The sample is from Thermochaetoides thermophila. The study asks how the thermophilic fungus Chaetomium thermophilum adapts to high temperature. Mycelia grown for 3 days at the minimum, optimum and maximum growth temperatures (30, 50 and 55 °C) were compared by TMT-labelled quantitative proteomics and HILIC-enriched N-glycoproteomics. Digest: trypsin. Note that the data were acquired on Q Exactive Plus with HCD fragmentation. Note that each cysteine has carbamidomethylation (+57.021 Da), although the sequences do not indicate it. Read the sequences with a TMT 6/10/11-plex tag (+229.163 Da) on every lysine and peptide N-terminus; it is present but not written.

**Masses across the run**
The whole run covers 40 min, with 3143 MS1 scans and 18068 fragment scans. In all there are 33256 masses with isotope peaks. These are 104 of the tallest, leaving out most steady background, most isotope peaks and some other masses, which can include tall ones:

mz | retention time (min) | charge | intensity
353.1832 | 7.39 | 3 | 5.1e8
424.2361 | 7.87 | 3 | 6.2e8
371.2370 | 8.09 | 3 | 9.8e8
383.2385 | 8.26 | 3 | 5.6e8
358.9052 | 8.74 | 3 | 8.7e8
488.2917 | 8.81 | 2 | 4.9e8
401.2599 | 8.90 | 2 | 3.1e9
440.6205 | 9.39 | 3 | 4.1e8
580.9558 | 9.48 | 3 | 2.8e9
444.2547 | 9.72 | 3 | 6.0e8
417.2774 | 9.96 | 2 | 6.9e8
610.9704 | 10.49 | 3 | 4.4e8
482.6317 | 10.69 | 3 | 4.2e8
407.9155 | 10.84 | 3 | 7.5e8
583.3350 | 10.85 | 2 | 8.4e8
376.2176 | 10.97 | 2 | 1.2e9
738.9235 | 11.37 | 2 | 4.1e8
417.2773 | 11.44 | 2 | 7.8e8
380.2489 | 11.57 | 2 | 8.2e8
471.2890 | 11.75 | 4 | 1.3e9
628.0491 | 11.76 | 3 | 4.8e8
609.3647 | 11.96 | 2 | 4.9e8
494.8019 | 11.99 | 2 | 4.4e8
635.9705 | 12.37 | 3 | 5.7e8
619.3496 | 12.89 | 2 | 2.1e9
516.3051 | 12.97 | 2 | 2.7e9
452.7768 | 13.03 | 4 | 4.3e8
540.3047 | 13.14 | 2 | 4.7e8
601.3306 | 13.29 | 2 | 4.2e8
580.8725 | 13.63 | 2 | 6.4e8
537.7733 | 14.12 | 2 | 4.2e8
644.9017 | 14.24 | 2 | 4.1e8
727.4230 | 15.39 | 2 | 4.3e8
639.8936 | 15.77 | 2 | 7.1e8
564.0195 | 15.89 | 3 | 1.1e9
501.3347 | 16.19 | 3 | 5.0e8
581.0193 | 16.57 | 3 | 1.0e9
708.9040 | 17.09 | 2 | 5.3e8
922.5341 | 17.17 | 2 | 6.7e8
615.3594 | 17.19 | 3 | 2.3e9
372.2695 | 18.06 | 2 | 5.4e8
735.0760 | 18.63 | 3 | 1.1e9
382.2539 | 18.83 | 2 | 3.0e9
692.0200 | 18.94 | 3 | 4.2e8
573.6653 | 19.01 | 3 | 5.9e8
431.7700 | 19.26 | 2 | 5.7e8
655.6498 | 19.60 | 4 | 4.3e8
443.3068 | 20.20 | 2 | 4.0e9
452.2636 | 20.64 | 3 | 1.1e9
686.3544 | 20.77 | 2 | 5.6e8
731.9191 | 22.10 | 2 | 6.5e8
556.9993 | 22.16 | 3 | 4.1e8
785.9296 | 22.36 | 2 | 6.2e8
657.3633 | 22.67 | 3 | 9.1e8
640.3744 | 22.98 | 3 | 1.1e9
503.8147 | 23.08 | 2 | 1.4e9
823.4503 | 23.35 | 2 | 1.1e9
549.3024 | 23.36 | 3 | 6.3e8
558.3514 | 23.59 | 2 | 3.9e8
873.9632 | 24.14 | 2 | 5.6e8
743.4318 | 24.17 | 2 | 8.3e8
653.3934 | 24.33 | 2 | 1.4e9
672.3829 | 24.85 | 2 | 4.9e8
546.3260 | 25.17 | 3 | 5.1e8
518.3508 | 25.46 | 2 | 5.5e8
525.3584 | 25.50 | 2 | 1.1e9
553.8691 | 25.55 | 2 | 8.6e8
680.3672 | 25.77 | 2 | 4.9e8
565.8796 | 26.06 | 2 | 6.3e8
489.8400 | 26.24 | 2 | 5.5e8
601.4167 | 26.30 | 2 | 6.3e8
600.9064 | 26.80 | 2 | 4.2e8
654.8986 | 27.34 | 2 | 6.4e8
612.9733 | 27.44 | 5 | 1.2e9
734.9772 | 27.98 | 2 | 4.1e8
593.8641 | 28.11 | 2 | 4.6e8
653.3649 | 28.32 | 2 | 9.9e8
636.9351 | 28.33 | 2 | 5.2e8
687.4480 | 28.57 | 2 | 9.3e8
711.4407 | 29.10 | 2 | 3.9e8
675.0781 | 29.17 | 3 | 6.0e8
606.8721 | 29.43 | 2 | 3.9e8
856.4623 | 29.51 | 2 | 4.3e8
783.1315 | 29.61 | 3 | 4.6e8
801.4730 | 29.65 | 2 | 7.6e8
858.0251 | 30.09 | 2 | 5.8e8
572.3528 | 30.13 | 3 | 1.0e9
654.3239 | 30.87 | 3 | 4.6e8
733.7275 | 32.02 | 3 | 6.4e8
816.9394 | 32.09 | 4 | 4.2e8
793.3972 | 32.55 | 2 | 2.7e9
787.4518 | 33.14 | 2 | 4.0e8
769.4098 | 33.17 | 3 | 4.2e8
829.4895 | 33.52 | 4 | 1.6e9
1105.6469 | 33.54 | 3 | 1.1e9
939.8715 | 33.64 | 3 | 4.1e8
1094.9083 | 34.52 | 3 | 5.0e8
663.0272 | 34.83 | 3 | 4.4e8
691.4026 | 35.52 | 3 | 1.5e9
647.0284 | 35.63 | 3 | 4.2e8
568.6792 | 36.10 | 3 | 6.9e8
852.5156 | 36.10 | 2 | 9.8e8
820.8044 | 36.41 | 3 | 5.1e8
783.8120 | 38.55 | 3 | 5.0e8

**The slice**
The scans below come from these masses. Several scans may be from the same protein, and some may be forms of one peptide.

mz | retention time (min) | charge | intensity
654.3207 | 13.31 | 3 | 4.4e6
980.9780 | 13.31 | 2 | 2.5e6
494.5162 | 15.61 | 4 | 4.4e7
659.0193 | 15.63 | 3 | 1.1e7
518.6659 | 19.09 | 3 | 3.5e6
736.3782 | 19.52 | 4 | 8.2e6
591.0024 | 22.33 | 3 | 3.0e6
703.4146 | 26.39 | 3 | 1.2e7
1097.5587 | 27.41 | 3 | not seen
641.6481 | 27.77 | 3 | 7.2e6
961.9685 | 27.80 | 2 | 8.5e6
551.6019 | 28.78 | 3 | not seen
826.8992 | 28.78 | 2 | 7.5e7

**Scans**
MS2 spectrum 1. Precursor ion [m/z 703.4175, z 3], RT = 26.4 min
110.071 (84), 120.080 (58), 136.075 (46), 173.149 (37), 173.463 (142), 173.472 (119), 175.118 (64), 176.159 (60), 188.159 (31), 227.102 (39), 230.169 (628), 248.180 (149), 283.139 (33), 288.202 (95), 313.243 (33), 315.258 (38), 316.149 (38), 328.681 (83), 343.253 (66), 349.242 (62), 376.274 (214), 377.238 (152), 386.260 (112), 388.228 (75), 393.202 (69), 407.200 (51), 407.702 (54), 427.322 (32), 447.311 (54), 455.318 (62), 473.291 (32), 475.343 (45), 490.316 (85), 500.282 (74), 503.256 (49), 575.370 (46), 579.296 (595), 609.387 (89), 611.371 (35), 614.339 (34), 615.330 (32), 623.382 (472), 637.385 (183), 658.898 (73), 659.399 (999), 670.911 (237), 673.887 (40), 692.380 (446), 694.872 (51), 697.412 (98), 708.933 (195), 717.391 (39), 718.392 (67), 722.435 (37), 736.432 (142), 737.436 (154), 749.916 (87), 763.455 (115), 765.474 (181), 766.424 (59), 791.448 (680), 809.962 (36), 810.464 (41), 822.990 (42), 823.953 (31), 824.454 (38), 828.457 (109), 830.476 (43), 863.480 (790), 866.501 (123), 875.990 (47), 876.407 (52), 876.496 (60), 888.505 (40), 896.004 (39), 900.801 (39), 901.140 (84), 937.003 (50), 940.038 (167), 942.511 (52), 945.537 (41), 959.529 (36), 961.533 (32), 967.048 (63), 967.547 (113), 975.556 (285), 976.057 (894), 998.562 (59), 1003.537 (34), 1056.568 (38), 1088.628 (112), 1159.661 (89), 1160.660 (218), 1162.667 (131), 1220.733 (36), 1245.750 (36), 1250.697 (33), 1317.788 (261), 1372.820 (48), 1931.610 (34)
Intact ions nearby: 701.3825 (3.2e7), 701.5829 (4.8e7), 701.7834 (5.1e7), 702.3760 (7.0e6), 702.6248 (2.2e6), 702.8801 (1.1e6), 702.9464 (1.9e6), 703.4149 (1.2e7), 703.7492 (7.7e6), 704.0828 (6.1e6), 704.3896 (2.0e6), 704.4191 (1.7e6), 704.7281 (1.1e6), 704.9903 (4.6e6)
What each peak is: 376.274 y1 +K | 490.316 y2 +N | 637.385 y3 +F | 766.424 y4 +E | 863.480 y5 +P | 1220.733 y6 +K | 1317.788 y7 +P | 659.399 y7 2+ | 708.933 y8 2+ +V | 765.474 y9 2+ +L | 822.990 y10 2+ +D | 866.501 y11 2+ +S | 377.238 b1 +F | 579.296 b3 +SD | 692.380 b4 +L | 791.448 b5 +V | 888.505 b6 +P | 1245.750 b7 +K | 623.382 b7 2+ | 736.432 b9 2+ +PE | 809.962 b10 2+ +F | 473.291 y2-NH3 | 349.242 a1 | 763.455 a5 | 697.412 parent-H2O 3+ | 227.102 int(PE) | 316.149 int(SDL) | 427.322 int(PK-CO) | 455.318 int(PK) | 120.080 immonium F | 230.169 whole tag | 810.464 b10 2+ iso1
Best hit: FSDLVPKPEFNK
P(correct): 0.99

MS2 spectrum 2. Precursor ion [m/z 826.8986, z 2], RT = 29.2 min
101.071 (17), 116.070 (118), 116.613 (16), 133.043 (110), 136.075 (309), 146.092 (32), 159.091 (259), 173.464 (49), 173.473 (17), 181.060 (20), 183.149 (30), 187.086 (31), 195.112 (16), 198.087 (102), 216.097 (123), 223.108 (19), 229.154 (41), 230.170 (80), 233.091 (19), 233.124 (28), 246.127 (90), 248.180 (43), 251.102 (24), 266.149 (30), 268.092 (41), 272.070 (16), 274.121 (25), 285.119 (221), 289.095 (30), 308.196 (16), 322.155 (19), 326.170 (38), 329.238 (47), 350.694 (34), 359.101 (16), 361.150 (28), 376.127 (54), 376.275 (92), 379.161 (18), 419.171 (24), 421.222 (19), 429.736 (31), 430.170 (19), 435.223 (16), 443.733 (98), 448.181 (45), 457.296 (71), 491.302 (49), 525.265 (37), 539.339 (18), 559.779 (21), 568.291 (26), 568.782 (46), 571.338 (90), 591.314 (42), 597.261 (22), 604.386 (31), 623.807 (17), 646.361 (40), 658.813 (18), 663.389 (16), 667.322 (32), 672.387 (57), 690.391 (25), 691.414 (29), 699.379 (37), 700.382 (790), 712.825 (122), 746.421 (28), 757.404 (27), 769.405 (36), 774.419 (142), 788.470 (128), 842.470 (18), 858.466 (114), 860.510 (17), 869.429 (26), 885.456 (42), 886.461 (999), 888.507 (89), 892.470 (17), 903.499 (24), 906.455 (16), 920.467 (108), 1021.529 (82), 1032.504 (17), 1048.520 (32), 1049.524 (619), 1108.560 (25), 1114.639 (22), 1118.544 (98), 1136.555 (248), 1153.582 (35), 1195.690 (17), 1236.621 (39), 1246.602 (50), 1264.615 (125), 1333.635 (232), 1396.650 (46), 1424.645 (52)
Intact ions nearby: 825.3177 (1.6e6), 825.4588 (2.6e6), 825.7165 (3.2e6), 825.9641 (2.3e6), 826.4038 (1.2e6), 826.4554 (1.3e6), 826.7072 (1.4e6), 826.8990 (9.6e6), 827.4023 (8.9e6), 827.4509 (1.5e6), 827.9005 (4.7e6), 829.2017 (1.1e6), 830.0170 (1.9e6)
What each peak is: 116.070 y1 +P | 229.154 y2 +I | 329.238 b1 +V | 457.296 b2 +Q | 571.338 b3 +N | 700.382 b4 +E | 886.461 b5 +W | 1049.524 b6 +Y | 1136.555 b7 +S | 1264.615 b8 +Q | 1424.645 b9 +C | 869.429 b5-NH3 | 1032.504 b6-NH3 | 1118.544 b7-H2O | 1246.602 b8-H2O | 672.387 a4 | 858.466 a5 | 1021.529 a6 | 1108.560 a7 | 1236.621 a8 | 1396.650 a9 | 198.087 int(SQ-H2O) | 216.097 int(SQ) | 223.108 int(YS-CO) | 233.091 int(YS-H2O) | 246.127 int(CI-CO) | 251.102 int(YS) | 274.121 int(CI) | 289.095 int(QC) | 361.150 int(YSQ-H2O) | 376.127 int(SQC) | 379.161 int(YSQ) | 430.170 int(NEW) | 101.071 immonium Q | 133.043 immonium C(cam) | 136.075 immonium Y | 159.091 immonium W | 230.170 whole tag
Best hit: VQNEWYSQCIP
P(correct): 0.99

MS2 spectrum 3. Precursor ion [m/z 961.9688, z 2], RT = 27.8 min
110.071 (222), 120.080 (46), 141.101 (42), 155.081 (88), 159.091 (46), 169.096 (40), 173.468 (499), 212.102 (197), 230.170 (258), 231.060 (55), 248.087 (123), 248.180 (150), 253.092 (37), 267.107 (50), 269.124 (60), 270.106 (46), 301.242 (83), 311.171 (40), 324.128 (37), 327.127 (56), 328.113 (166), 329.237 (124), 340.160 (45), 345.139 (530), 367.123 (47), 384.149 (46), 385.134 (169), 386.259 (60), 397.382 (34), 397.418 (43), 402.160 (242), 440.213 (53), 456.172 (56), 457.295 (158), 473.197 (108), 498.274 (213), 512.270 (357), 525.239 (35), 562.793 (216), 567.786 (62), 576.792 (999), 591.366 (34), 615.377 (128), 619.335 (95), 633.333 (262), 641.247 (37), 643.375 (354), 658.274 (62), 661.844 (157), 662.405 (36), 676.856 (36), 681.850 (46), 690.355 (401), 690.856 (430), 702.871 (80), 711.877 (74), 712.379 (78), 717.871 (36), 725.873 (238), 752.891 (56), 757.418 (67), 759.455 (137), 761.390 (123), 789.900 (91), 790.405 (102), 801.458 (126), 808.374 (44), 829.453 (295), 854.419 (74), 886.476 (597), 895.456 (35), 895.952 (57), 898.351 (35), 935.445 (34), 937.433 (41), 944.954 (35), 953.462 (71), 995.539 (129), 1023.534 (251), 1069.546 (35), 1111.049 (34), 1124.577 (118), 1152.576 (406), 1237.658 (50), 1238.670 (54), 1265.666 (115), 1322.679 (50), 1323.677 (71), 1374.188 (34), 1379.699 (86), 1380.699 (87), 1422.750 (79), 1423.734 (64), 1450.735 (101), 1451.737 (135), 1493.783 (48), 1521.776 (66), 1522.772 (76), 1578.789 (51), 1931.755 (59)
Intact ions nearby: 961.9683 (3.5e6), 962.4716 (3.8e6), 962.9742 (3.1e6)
What each peak is: 248.087 y2 +ND | 345.139 y3 +P | 402.160 y4 +G | 473.197 y5 +A | 658.274 y8 +GGA | 329.237 b1 +V | 386.259 b2 +G | 457.295 b3 +A | 643.375 b4 +W | 829.453 b5 +W | 886.476 b6 +G | 1023.534 b7 +H | 1152.576 b8 +E | 576.792 b8 2+ | 1265.666 b9 +I | 633.333 b9 2+ | 1322.679 b10 +G | 661.844 b10 2+ | 1379.699 b11 +G | 690.355 b11 2+ | 1450.735 b12 +A | 725.873 b12 2+ | 1521.776 b13 +A | 761.390 b13 2+ | 1578.789 b14 +G | 789.900 b14 2+ | 895.456 b16 2+ +PN | 231.060 y2-NH3 | 327.127 y3-H2O | 328.113 y3-NH3 | 384.149 y4-H2O | 385.134 y4-NH3 | 456.172 y5-NH3 | 641.247 y8-NH3 | 567.786 b8-H2O 2+ | 301.242 a1 | 615.377 a4 | 801.458 a5 | 995.539 a7 | 1124.577 a8 | 1237.658 a9 | 1422.750 a12 | 1493.783 a13 | 953.462 parent-NH3 2+ | 155.081 int(GP) | 212.102 int(PN) | 267.107 int(HE) | 269.124 int(GPN) | 324.128 int(GHE) | 340.160 int(AGPN) | 110.071 immonium H | 159.091 immonium W | 230.170 whole tag | 690.856 b11 2+ iso1 | 790.405 b14 2+ iso1 | 895.952 b16 2+ iso1 | 1238.670 a9 iso1 | 1323.677 b10 iso1 | 1380.699 b11 iso1 | 1451.737 b12 iso1 | 1522.772 b13 iso1
Best hit: VGAWWGHEIGGAAGPND
P(correct): 0.99

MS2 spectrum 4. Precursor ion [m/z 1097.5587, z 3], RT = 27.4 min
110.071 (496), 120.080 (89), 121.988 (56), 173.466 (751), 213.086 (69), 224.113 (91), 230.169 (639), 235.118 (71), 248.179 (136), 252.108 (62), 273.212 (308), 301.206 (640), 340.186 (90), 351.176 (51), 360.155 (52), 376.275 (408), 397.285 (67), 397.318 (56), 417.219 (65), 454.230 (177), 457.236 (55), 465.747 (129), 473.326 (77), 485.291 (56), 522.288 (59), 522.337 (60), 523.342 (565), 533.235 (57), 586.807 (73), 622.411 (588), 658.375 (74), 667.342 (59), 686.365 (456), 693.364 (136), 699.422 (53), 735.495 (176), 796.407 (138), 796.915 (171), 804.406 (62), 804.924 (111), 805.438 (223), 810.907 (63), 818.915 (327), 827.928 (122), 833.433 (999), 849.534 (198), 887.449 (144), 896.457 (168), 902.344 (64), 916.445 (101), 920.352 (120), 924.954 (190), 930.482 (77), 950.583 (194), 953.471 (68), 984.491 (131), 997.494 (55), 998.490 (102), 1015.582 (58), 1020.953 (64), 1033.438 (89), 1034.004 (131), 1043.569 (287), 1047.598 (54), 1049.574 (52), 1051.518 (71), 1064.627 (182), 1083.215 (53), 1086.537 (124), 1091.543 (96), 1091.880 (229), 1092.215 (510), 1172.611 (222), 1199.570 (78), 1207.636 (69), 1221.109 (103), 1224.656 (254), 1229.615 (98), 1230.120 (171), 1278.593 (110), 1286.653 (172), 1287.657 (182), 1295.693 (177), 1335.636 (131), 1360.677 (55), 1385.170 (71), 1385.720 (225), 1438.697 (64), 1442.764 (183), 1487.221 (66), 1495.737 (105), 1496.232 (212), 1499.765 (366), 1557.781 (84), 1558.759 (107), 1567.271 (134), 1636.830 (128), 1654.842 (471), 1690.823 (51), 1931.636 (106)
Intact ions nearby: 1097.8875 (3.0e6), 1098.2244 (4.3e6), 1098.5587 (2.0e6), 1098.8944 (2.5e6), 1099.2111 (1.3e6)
What each peak is: 376.275 y1 +K | 523.342 y2 +F | 622.411 y3 +V | 735.495 y4 +I | 849.534 y5 +N | 950.583 y6 +T | 1064.627 y7 +N | 1224.656 y8 +C | 1295.693 y9 +A | 1442.764 y10 +F | 1557.781 y11 +D | 1654.842 y12 +P | 827.928 y12 2+ | 896.457 y13 2+ +H | 953.471 y14 2+ +N | 1229.615 y19 2+ | 1495.737 y24 2+ | 997.494 y24 3+ | 301.206 b1 +A | 485.291 b3 +PS | 686.365 b5 +SN | 833.433 b6 +F | 930.482 b7 +P | 1043.569 b8 +I | 1172.611 b9 +E | 1286.653 b10 +N | 1385.720 b11 +V | 1499.765 b12 +N | 1636.830 b13 +H | 818.915 b13 2+ | 924.954 b15 2+ +PD | 998.490 b16 2+ +F | 1034.004 b17 2+ +A | 1278.593 b21 2+ | 1047.598 y7-NH3 | 1207.636 y8-NH3 | 887.449 y13-H2O 2+ | 1051.518 y16-NH3 2+ | 1221.109 y19-NH3 2+ | 1438.697 y23-NH3 2+ | 1487.221 y24-NH3 2+ | 916.445 b15-NH3 2+ | 273.212 a1 | 658.375 a5 | 805.438 a6 | 1091.880 parent-NH3 3+ | 213.086 int(PD) | 224.113 int(NH-CO) | 235.118 int(HP) | 252.108 int(NH) | 340.186 int(PIE) | 351.176 int(VNH) | 360.155 int(PDF) | 454.230 int(PIEN) | 533.235 int(PSSNF) | 667.342 int(PIENVN) | 110.071 immonium H | 120.080 immonium F | 230.169 whole tag | 1092.215 parent-NH3 3+ iso1 | 1230.120 y19 2+ iso1 | 1287.657 b10 iso1 | 1496.232 y24 2+ iso1
Best hit: APSSNFPIENVNHPDFACNTNIVFK
P(correct): 0.99

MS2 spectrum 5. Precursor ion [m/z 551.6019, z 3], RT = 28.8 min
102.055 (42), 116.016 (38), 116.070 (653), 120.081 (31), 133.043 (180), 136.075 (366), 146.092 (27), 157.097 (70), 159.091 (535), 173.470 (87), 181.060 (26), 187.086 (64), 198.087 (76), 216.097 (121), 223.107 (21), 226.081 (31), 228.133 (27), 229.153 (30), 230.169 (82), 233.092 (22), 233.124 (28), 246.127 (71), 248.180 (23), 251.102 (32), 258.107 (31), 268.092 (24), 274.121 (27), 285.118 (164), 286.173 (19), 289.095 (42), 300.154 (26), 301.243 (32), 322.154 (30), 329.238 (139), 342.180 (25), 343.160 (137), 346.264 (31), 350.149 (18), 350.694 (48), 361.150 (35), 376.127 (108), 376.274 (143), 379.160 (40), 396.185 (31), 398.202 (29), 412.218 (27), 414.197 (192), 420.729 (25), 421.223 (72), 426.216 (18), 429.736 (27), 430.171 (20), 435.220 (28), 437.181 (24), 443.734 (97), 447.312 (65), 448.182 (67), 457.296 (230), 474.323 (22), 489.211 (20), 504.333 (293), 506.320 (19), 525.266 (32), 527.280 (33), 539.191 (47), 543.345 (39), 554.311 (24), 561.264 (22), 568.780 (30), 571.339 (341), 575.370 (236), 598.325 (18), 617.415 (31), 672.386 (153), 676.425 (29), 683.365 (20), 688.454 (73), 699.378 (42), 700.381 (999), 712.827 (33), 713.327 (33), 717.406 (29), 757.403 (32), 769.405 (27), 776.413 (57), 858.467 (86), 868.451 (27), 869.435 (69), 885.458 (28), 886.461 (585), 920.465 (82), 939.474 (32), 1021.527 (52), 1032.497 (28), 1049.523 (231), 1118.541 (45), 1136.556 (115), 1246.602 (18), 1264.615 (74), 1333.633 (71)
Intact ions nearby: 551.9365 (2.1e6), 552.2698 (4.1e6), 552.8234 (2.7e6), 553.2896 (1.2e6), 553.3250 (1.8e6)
The same neutral mass as scan 2, at another charge and at about the same time. Shared peaks include that scan's b3, b4, b5, b6, b7, b8, y1 and y2.
What each peak is: 116.070 y1 +P | 229.153 y2 +I | 329.238 b1 +V | 457.296 b2 +Q | 571.339 b3 +N | 700.381 b4 +E | 886.461 b5 +W | 1049.523 b6 +Y | 1136.556 b7 +S | 1264.615 b8 +Q | 554.311 b3-NH3 | 868.451 b5-H2O | 869.435 b5-NH3 | 1032.497 b6-NH3 | 1118.541 b7-H2O | 1246.602 b8-H2O | 301.243 a1 | 543.345 a3 | 672.386 a4 | 858.467 a5 | 1021.527 a6 | 198.087 int(SQ-H2O) | 216.097 int(SQ) | 223.107 int(YS-CO) | 233.092 int(YS-H2O) | 246.127 int(CI-CO) | 251.102 int(YS) | 274.121 int(CI) | 289.095 int(QC) | 322.154 int(WY-CO) | 350.149 int(WY) | 361.150 int(YSQ-H2O) | 376.127 int(SQC) | 379.160 int(YSQ) | 430.171 int(NEW) | 437.181 int(WYS) | 489.211 int(SQCI) | 539.191 int(YSQC) | 102.055 immonium E | 133.043 immonium C(cam) | 136.075 immonium Y | 159.091 immonium W | 230.169 whole tag
Best hit: VQNEWYSQCIP
P(correct): 0.99

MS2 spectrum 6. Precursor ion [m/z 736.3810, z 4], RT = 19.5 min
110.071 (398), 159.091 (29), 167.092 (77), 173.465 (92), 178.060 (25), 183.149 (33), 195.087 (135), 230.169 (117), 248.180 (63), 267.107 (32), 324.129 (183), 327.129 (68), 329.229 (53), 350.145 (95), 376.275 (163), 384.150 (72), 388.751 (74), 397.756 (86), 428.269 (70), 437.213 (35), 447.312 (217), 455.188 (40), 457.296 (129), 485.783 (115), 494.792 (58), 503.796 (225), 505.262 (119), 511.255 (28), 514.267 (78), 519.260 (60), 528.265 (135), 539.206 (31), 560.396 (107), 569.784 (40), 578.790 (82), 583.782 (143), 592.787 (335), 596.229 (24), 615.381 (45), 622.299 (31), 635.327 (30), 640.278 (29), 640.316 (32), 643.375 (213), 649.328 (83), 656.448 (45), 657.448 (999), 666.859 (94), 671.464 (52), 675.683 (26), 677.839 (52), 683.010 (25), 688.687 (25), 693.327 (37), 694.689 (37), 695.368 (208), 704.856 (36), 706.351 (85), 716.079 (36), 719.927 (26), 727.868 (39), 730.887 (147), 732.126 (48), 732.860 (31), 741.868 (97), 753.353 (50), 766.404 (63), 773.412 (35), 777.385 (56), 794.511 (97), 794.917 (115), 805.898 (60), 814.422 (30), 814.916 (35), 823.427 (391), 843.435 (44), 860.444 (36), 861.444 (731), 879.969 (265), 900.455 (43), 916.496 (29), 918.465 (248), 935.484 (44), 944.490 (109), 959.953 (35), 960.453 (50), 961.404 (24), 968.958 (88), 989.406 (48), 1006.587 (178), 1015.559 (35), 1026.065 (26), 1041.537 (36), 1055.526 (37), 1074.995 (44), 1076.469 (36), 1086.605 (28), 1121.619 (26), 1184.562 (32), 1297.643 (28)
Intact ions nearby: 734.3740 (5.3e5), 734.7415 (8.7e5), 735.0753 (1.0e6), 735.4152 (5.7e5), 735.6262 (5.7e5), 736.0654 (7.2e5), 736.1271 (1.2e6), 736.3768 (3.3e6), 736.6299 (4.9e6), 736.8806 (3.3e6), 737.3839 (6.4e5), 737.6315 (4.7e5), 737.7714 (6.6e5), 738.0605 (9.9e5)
What each peak is: 376.275 y1 +K | 447.312 y2 +A | 560.396 y3 +I | 657.448 y4 +P | 329.229 y4 2+ | 794.511 y5 +H | 397.756 y5 2+ | 1006.587 y7 +PD | 503.796 y7 2+ | 1121.619 y8 +D | 666.859 y10 2+ +PN | 695.368 y11 2+ +G | 730.887 y12 2+ +A | 766.404 y13 2+ +A | 794.917 y14 2+ +G | 823.427 y15 2+ +G | 879.969 y16 2+ +I | 944.490 y17 2+ +E | 675.683 y18 3+ +H | 1041.537 y19 2+ +G | 694.689 y19 3+ | 457.296 b3 +VGA | 643.375 b4 +W | 861.444 b5 +W[+31.9898] | 918.465 b6 +G | 1055.526 b7 +H | 528.265 b7 2+ | 1184.562 b8 +E | 592.787 b8 2+ | 1297.643 b9 +I | 649.328 b9 2+ | 677.839 b10 2+ +G | 706.351 b11 2+ +G | 741.868 b12 2+ +A | 777.385 b13 2+ +A | 805.898 b14 2+ +G | 968.958 b17 2+ +PND | 1074.995 b19 2+ +PD | 494.792 y7-H2O 2+ | 814.422 y15-H2O 2+ | 814.916 y15-NH3 2+ | 935.484 y17-H2O 2+ | 843.435 b5-H2O | 900.455 b6-H2O | 519.260 b7-H2O 2+ | 583.782 b8-H2O 2+ | 732.860 b12-H2O 2+ | 959.953 b17-H2O 2+ | 960.453 b17-NH3 2+ | 615.381 a4 | 732.126 parent-NH3 4+ | 167.092 int(GH-CO) | 195.087 int(GH) | 267.107 int(HE) | 324.129 int(GHE) | 327.129 int(PND) | 350.145 int(PDH) | 384.150 int(GPND) | 437.213 int(GHEI) | 539.206 int(PNDPD) | 110.071 immonium H | 159.091 immonium W | 230.169 whole tag
Best hit: VGAWW[+31.9898]GHEIGGAAGPNDPDHPIAK
P(correct): 0.90

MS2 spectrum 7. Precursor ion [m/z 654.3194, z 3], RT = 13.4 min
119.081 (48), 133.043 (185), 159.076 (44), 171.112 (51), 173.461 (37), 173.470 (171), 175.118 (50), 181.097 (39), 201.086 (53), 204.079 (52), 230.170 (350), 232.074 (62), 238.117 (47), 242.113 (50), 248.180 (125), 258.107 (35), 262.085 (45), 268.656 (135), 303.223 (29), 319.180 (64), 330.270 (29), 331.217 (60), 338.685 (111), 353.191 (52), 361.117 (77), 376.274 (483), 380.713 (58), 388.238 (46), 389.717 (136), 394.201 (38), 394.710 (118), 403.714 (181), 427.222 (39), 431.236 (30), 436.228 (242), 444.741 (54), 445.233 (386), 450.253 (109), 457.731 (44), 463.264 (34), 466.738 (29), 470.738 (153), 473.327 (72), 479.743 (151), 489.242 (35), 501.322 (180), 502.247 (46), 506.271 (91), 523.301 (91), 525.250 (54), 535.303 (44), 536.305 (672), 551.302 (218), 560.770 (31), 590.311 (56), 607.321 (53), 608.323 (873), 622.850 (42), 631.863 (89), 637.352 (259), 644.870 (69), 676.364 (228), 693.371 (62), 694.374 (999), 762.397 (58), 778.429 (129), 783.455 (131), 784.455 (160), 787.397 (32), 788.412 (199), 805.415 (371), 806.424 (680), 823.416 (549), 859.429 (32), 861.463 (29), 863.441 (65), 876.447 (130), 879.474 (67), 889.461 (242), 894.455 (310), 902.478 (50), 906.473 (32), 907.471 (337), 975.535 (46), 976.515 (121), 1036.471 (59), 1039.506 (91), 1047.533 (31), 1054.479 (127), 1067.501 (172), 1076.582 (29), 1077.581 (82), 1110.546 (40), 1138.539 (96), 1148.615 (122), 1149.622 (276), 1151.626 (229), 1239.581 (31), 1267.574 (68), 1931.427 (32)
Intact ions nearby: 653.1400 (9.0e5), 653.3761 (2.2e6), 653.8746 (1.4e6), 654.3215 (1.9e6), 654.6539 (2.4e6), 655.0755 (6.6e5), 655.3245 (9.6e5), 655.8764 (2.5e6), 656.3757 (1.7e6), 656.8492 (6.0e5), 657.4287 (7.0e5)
What each peak is: 376.274 y1 +K | 536.305 y2 +C | 268.656 y2 2+ | 637.352 y3 +T | 319.180 y3 2+ | 694.374 y4 +G | 823.416 y5 +Q[+0.9840] | 894.455 y6 +A | 1054.479 y7 +C | 450.253 b2 +GY | 551.302 b3 +T | 608.323 b4 +G | 806.424 b6 +PT | 907.471 b7 +T | 1067.501 b8 +C | 1138.539 b9 +A | 1267.574 b10 +Q[+0.9840] | 676.364 y4-H2O | 338.685 y4-H2O 2+ | 876.447 y6-H2O | 1036.471 y7-H2O | 590.311 b4-H2O | 788.412 b6-H2O | 889.461 b7-H2O | 778.429 a6 | 879.474 a7 | 1039.506 a8 | 1110.546 a9 | 1239.581 a10 | 159.076 int(TG) | 201.086 int(AQ[+0.9840]) | 204.079 int(CA-CO) | 232.074 int(CA) | 258.107 int(AQ[+0.9840]G) | 262.085 int(TC) | 361.117 int(CAQ[+0.9840]) | 133.043 immonium C(cam) | 230.170 whole tag
Best hit: GYTGPTTCAQ[+0.9840]GTCK
P(correct): 0.99

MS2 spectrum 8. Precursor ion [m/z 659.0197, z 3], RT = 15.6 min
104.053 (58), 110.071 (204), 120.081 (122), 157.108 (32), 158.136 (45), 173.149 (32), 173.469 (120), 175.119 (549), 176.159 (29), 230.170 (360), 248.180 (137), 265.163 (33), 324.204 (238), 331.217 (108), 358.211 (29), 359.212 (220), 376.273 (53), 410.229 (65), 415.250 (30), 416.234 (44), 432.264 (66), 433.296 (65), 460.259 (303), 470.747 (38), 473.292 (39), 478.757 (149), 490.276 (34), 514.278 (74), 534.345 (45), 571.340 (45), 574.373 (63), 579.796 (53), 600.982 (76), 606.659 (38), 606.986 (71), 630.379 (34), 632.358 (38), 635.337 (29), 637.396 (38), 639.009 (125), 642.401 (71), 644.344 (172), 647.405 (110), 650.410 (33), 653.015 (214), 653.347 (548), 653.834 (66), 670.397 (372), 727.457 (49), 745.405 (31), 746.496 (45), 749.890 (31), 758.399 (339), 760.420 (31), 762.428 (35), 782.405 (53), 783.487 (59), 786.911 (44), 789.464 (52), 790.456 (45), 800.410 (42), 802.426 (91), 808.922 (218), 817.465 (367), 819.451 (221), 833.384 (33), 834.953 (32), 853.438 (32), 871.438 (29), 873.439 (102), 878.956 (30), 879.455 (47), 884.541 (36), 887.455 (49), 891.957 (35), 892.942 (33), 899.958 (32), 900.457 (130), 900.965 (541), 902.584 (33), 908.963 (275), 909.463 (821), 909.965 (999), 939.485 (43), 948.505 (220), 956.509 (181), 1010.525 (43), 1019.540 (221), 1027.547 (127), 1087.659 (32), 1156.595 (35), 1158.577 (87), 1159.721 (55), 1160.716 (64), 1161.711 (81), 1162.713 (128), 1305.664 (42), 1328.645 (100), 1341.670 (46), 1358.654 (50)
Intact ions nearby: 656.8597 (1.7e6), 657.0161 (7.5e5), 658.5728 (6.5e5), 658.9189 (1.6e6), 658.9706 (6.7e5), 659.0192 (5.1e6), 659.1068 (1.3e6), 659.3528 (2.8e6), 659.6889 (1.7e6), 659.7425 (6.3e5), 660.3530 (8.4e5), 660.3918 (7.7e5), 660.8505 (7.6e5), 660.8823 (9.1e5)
What each peak is: 175.119 y1 +R | 647.405 y3 +KD | 324.204 y3 2+ | 762.428 y4 +D | 819.451 y5 +G | 410.229 y5 2+ | 956.509 y6 +H | 478.757 y6 2+ | 1027.547 y7 +A | 514.278 y7 2+ | 1158.577 y8 +M | 579.796 y8 2+ | 1305.664 y9 +F | 758.399 y11 2+ +PI | 808.922 y12 2+ +T | 359.212 b1 +E | 460.259 b2 +T | 670.397 b4 +PI | 817.465 b5 +F | 948.505 b6 +M | 1019.540 b7 +A | 1156.595 b8 +H | 1328.645 b10 +GD | 900.965 b12 2+ +KD | 157.108 y1-H2O | 630.379 y3-NH3 | 745.405 y4-NH3 | 802.426 y5-NH3 | 939.485 y6-NH3 | 1010.525 y7-NH3 | 749.890 y11-NH3 2+ | 800.410 y12-NH3 2+ | 891.957 b12-H2O 2+ | 331.217 a1 | 432.264 a2 | 642.401 a4 | 789.464 a5 | 653.015 parent-H2O 3+ | 653.347 parent-NH3 3+ | 358.211 int(PIF) | 473.292 int(DK) | 104.053 immonium M | 110.071 immonium H | 120.081 immonium F | 230.170 whole tag
Best hit: ETPIFMAHGDKDR
P(correct): 0.99

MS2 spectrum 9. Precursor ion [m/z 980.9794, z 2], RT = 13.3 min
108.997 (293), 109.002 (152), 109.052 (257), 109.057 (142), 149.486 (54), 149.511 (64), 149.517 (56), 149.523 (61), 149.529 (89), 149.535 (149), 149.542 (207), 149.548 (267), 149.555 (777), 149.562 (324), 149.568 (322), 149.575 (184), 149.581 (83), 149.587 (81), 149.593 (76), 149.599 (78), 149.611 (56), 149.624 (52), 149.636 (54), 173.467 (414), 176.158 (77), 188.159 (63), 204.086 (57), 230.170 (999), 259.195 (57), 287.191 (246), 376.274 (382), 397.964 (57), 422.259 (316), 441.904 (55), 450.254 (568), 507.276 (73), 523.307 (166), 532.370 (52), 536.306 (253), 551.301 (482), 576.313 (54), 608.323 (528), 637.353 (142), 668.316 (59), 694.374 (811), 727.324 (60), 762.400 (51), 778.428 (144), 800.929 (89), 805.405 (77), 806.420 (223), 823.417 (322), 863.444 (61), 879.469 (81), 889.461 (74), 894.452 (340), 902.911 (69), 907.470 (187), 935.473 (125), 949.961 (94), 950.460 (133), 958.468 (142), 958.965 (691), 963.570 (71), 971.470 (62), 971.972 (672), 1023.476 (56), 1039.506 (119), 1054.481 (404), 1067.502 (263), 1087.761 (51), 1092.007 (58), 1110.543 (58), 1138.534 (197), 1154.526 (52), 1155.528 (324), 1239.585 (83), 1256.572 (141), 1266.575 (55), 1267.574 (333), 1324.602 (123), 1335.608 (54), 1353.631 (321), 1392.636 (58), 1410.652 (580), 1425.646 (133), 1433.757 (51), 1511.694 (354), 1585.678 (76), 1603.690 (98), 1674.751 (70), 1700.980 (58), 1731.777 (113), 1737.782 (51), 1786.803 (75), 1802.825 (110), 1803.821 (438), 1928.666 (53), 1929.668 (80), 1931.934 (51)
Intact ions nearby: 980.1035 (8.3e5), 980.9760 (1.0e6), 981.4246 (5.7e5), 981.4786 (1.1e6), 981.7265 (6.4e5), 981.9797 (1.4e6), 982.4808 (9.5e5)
Same neutral mass as scan 7, at another charge and at about the same time. Recurring here: scan 7's b10, y1, y2, y3, y4, y5, y6 and y7.
What each peak is: 376.274 y1 +K | 536.306 y2 +C | 637.353 y3 +T | 694.374 y4 +G | 823.417 y5 +Q[+0.9840] | 894.452 y6 +A | 1054.481 y7 +C | 1155.528 y8 +T | 1256.572 y9 +T | 1353.631 y10 +P | 1410.652 y11 +G | 1511.694 y12 +T | 1674.751 y13 +Y | 287.191 b1 +G | 450.254 b2 +Y | 551.301 b3 +T | 608.323 b4 +G | 806.420 b6 +PT | 907.470 b7 +T | 1067.502 b8 +C | 1138.534 b9 +A | 1267.574 b10 +Q[+0.9840] | 1324.602 b11 +G | 1425.646 b12 +T | 1585.678 b13 +C | 805.405 y5-H2O | 1335.608 y10-H2O | 668.316 y10-H2O 2+ | 1392.636 y11-H2O | 889.461 b7-H2O | 259.195 a1 | 422.259 a2 | 523.307 a3 | 778.428 a6 | 879.469 a7 | 1039.506 a8 | 1110.543 a9 | 1239.585 a10 | 971.972 parent-H2O 2+ | 230.170 whole tag
Best hit: GYTGPTTCAQ[+0.9840]GTCK
P(correct): 0.99

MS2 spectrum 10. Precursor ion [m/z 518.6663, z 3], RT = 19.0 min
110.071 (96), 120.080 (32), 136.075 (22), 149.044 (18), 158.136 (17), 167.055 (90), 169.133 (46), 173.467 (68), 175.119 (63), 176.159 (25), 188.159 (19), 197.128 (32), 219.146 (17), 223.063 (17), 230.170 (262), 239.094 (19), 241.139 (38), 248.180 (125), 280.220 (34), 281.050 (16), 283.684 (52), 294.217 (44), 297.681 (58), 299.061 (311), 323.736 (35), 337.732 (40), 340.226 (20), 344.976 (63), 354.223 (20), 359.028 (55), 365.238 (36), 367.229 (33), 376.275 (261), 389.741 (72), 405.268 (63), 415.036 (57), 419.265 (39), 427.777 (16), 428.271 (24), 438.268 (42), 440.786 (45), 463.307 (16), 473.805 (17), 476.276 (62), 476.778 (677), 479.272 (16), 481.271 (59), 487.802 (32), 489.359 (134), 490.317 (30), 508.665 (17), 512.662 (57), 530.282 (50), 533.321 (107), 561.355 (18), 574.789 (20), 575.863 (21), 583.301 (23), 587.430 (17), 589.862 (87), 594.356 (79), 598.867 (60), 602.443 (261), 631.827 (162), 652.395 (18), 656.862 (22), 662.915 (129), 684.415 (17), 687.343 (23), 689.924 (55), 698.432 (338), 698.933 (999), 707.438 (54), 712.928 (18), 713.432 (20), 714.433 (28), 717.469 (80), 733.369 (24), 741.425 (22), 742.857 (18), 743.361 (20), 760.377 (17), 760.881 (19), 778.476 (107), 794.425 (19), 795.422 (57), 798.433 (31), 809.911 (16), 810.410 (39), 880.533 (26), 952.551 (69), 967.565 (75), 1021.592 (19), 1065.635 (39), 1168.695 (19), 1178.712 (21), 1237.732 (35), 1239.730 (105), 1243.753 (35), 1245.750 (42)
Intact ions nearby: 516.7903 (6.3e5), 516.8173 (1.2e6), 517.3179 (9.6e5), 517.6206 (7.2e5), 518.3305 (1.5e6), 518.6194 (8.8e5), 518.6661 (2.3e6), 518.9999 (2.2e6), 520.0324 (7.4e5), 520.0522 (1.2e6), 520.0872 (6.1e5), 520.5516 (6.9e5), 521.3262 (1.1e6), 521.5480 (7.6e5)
What each peak is: 376.275 y1 +K | 489.359 y2 +L | 602.443 y3 +L | 717.469 y4 +D | 880.533 y5 +Y | 967.565 y6 +S | 587.430 b1 +K | 294.217 b1 2+ | 337.732 b2 2+ +S | 419.265 b3 2+ +Y | 952.551 b4 +D | 476.778 b4 2+ | 1065.635 b5 +L | 533.321 b5 2+ | 1178.712 b6 +L | 589.862 b6 2+ | 512.662 parent-H2O 3+ | 136.075 immonium Y | 230.170 whole tag
Best hit: KSYDLLK
P(correct): 0.99

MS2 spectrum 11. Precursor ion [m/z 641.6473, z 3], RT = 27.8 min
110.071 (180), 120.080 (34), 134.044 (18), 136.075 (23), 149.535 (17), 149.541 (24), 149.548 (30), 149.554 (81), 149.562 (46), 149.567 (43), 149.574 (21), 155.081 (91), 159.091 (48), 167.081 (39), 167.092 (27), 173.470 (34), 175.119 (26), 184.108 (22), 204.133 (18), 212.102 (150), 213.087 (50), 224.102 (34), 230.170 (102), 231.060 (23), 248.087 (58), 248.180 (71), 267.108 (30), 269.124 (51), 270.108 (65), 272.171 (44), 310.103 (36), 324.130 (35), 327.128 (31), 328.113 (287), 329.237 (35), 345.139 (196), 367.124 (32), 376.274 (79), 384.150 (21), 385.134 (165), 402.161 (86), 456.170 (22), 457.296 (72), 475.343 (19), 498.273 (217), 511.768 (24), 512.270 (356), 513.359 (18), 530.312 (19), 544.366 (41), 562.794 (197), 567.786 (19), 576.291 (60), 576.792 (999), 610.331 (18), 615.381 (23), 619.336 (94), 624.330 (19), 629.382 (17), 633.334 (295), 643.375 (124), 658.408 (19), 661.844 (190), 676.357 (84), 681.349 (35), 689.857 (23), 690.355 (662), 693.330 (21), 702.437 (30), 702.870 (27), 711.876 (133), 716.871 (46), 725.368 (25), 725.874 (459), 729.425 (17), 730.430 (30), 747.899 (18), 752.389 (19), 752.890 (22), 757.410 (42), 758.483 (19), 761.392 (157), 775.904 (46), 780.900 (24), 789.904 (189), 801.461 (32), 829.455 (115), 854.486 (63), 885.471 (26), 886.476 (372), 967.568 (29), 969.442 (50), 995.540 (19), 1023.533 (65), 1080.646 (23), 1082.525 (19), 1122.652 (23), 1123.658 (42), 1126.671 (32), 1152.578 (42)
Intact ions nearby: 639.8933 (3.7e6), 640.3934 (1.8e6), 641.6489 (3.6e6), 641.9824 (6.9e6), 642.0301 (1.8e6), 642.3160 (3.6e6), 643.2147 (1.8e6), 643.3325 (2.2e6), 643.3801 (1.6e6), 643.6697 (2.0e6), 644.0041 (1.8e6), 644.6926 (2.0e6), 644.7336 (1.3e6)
The same neutral mass as scan 3, at another charge and at about the same time. Shared peaks include scan 3's b10 2+, b11 2+, b12 2+, b13 2+, b14 2+, y2, y3 and y4.
What each peak is: 134.044 y1 +D | 248.087 y2 +N | 345.139 y3 +P | 402.161 y4 +G | 329.237 b1 +V | 457.296 b3 +GA | 643.375 b4 +W | 829.455 b5 +W | 886.476 b6 +G | 1023.533 b7 +H | 512.270 b7 2+ | 1152.578 b8 +E | 576.792 b8 2+ | 633.334 b9 2+ +I | 661.844 b10 2+ +G | 690.355 b11 2+ +G | 725.874 b12 2+ +A | 761.392 b13 2+ +A | 789.904 b14 2+ +G | 231.060 y2-NH3 | 327.128 y3-H2O | 328.113 y3-NH3 | 384.150 y4-H2O | 385.134 y4-NH3 | 456.170 y5-NH3 | 567.786 b8-H2O 2+ | 624.330 b9-H2O 2+ | 681.349 b11-H2O 2+ | 716.871 b12-H2O 2+ | 752.389 b13-H2O 2+ | 780.900 b14-H2O 2+ | 615.381 a4 | 801.461 a5 | 995.540 a7 | 155.081 int(GP) | 184.108 int(PN-CO) | 212.102 int(PN) | 267.108 int(HE) | 269.124 int(GPN) | 324.130 int(GHE) | 110.071 immonium H | 159.091 immonium W | 230.170 whole tag | 752.890 b13-H2O 2+ iso1
Best hit: VGAWWGHEIGGAAGPND
P(correct): 0.99

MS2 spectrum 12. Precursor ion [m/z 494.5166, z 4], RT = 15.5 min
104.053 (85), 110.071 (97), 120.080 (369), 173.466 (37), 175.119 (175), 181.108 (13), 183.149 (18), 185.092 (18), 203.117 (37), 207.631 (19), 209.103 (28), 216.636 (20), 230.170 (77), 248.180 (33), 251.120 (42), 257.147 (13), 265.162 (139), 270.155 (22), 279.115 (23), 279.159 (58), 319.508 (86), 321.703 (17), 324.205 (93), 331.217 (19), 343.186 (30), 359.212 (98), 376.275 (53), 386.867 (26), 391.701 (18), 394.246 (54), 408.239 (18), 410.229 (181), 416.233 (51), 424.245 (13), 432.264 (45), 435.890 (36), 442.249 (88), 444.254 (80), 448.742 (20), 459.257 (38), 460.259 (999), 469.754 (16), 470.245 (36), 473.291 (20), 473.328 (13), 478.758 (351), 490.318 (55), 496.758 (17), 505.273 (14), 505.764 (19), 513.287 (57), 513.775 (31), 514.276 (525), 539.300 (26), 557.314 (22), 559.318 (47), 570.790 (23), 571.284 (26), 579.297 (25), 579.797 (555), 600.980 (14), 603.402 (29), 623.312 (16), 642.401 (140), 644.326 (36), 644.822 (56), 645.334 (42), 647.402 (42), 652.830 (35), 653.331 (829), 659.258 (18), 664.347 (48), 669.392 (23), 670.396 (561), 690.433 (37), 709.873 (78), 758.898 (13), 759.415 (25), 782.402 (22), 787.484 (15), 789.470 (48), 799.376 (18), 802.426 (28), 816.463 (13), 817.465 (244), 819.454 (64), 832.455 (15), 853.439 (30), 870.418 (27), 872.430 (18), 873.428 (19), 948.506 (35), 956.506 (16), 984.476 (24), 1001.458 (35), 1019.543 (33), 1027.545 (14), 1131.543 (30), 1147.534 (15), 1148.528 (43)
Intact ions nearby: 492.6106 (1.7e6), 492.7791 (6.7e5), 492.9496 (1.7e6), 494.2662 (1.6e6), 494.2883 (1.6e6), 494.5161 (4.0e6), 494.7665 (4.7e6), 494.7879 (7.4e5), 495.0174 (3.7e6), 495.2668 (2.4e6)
The same neutral mass as scan 8, at another charge and at about the same time. The peaks in common include scan 8's y3 2+, y5, y5 2+, y6, y6 2+, y7, y7 2+ and y8 2+.
What each peak is: 175.119 y1 +R | 647.402 y3 +KD | 324.205 y3 2+ | 819.454 y5 +GD | 410.229 y5 2+ | 956.506 y6 +H | 478.758 y6 2+ | 319.508 y6 3+ | 1027.545 y7 +A | 514.276 y7 2+ | 343.186 y7 3+ | 579.797 y8 2+ +M | 386.867 y8 3+ | 653.331 y9 2+ +F | 435.890 y9 3+ | 709.873 y10 2+ +I | 359.212 b1 +E | 460.259 b2 +T | 557.314 b3 +P | 670.396 b4 +I | 817.465 b5 +F | 948.506 b6 +M | 1019.543 b7 +A | 600.980 b12 3+ | 802.426 y5-NH3 | 469.754 y6-H2O 2+ | 470.245 y6-NH3 2+ | 505.273 y7-H2O 2+ | 505.764 y7-NH3 2+ | 570.790 y8-H2O 2+ | 571.284 y8-NH3 2+ | 644.326 y9-H2O 2+ | 644.822 y9-NH3 2+ | 442.249 b2-H2O | 539.300 b3-H2O | 331.217 a1 | 432.264 a2 | 642.401 a4 | 789.470 a5 | 181.108 int(AH-CO) | 209.103 int(AH) | 251.120 int(FM-CO) | 279.115 int(FM) | 459.257 int(TPIF) | 473.291 int(DK) | 645.334 int(GDKD) | 104.053 immonium M | 110.071 immonium H | 120.080 immonium F | 230.170 whole tag
Best hit: ETPIFMAHGDKDR
P(correct): 0.99

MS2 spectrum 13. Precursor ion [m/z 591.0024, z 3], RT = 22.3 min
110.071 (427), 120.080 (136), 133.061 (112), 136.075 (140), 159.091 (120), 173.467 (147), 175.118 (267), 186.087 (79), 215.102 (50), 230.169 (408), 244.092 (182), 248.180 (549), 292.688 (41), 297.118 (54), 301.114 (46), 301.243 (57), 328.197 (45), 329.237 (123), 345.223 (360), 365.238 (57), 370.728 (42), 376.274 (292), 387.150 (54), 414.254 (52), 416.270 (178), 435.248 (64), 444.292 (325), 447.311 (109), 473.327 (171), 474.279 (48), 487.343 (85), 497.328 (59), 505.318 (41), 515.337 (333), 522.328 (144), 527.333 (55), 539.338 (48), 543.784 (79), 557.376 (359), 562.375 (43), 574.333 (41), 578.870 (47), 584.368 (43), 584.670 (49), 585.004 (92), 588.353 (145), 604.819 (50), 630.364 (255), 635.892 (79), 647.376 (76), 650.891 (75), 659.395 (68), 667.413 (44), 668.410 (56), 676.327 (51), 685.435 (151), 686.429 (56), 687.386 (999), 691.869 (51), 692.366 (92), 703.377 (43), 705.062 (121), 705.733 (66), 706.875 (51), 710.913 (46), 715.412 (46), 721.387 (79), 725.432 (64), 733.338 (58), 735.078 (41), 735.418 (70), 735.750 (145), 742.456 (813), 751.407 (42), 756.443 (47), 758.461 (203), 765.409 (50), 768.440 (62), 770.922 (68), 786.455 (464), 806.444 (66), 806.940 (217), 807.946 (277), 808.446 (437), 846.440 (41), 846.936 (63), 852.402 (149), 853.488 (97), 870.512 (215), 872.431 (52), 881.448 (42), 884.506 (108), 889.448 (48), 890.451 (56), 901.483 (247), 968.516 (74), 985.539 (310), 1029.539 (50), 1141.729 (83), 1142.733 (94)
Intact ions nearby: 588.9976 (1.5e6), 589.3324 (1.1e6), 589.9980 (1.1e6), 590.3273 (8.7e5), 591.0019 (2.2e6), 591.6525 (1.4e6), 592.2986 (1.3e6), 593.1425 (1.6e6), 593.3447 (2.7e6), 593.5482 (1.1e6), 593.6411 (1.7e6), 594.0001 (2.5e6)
What each peak is: 175.118 y1 +R | 345.223 y3 +GI | 444.292 y4 +V | 557.376 y5 +L | 685.435 y6 +Q | 742.456 y7 +G | 870.512 y8 +Q | 985.539 y9 +D | 329.237 b1 +V | 416.270 b2 +S | 515.337 b3 +V | 630.364 b4 +N[+0.9840] | 687.386 b5 +G | 786.455 b6 +V | 901.483 b7 +D | 1029.539 b8 +Q | 328.197 y3-NH3 | 668.410 y6-NH3 | 725.432 y7-NH3 | 853.488 y8-NH3 | 968.516 y9-NH3 | 497.328 b3-H2O | 768.440 b6-H2O | 301.243 a1 | 487.343 a3 | 659.395 a5 | 758.461 a6 | 186.087 int(QG) | 215.102 int(VN[+0.9840]) | 244.092 int(DQ) | 301.114 int(DQG) | 387.150 int(N[+0.9840]GVD) | 230.169 whole tag
Best hit: VSVN[+0.9840]GVDQGQLVGIR
P(correct): 0.99

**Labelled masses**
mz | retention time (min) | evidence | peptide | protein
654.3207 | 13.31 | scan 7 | GYTGPTTCAQ[+0.9840]GTCK | lytic cellulose monooxygenase (C4-dehydrogenating) (G0RYX6)
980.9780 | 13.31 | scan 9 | GYTGPTTCAQ[+0.9840]GTCK | lytic cellulose monooxygenase (C4-dehydrogenating) (G0RYX6)
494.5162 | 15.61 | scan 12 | ETPIFMAHGDKDR | Acyl-protein thioesterase 1 (G0S154)
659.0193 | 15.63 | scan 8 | ETPIFMAHGDKDR | Acyl-protein thioesterase 1 (G0S154)
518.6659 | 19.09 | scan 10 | KSYDLLK | Acyl-protein thioesterase 1 (G0S154)
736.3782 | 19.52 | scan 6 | VGAWW[+31.9898]GHEIGGAAGPNDPDHPIAK | lytic cellulose monooxygenase (C4-dehydrogenating) (G0RYX6)
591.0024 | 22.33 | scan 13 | VSVN[+0.9840]GVDQGQLVGIR | lytic cellulose monooxygenase (C4-dehydrogenating) (G0RYX6)
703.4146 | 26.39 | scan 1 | FSDLVPKPEFNK | Acyl-protein thioesterase 1 (G0S154)
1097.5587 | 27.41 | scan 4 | APSSNFPIENVNHPDFACNTNIVFK | lytic cellulose monooxygenase (C4-dehydrogenating) (G0RYX6)
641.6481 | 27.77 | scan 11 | VGAWWGHEIGGAAGPND | lytic cellulose monooxygenase (C4-dehydrogenating) (G0RYX6)
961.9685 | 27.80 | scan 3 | VGAWWGHEIGGAAGPND | lytic cellulose monooxygenase (C4-dehydrogenating) (G0RYX6)
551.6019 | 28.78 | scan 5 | VQNEWYSQCIP | lytic cellulose monooxygenase (C4-dehydrogenating) (G0RYX6)
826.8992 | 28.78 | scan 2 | VQNEWYSQCIP | lytic cellulose monooxygenase (C4-dehydrogenating) (G0RYX6)

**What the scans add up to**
- Scans 1, 8, 10 and 12: 3 peptides of Acyl-protein thioesterase 1 (CTHT_0012390, G0S154, Chaetomium thermophilum). These scans cover residues 160-184 and 193-199 of its 245 residues.
- Scans 2, 3, 4, 5, 6, 7, 9, 11 and 13: 6 peptides of lytic cellulose monooxygenase (C4-dehydrogenating) (CTHT_0000930, G0RYX6, Chaetomium thermophilum). These scans cover residues 22-61, 74-97 and 285-309 of its 309 residues.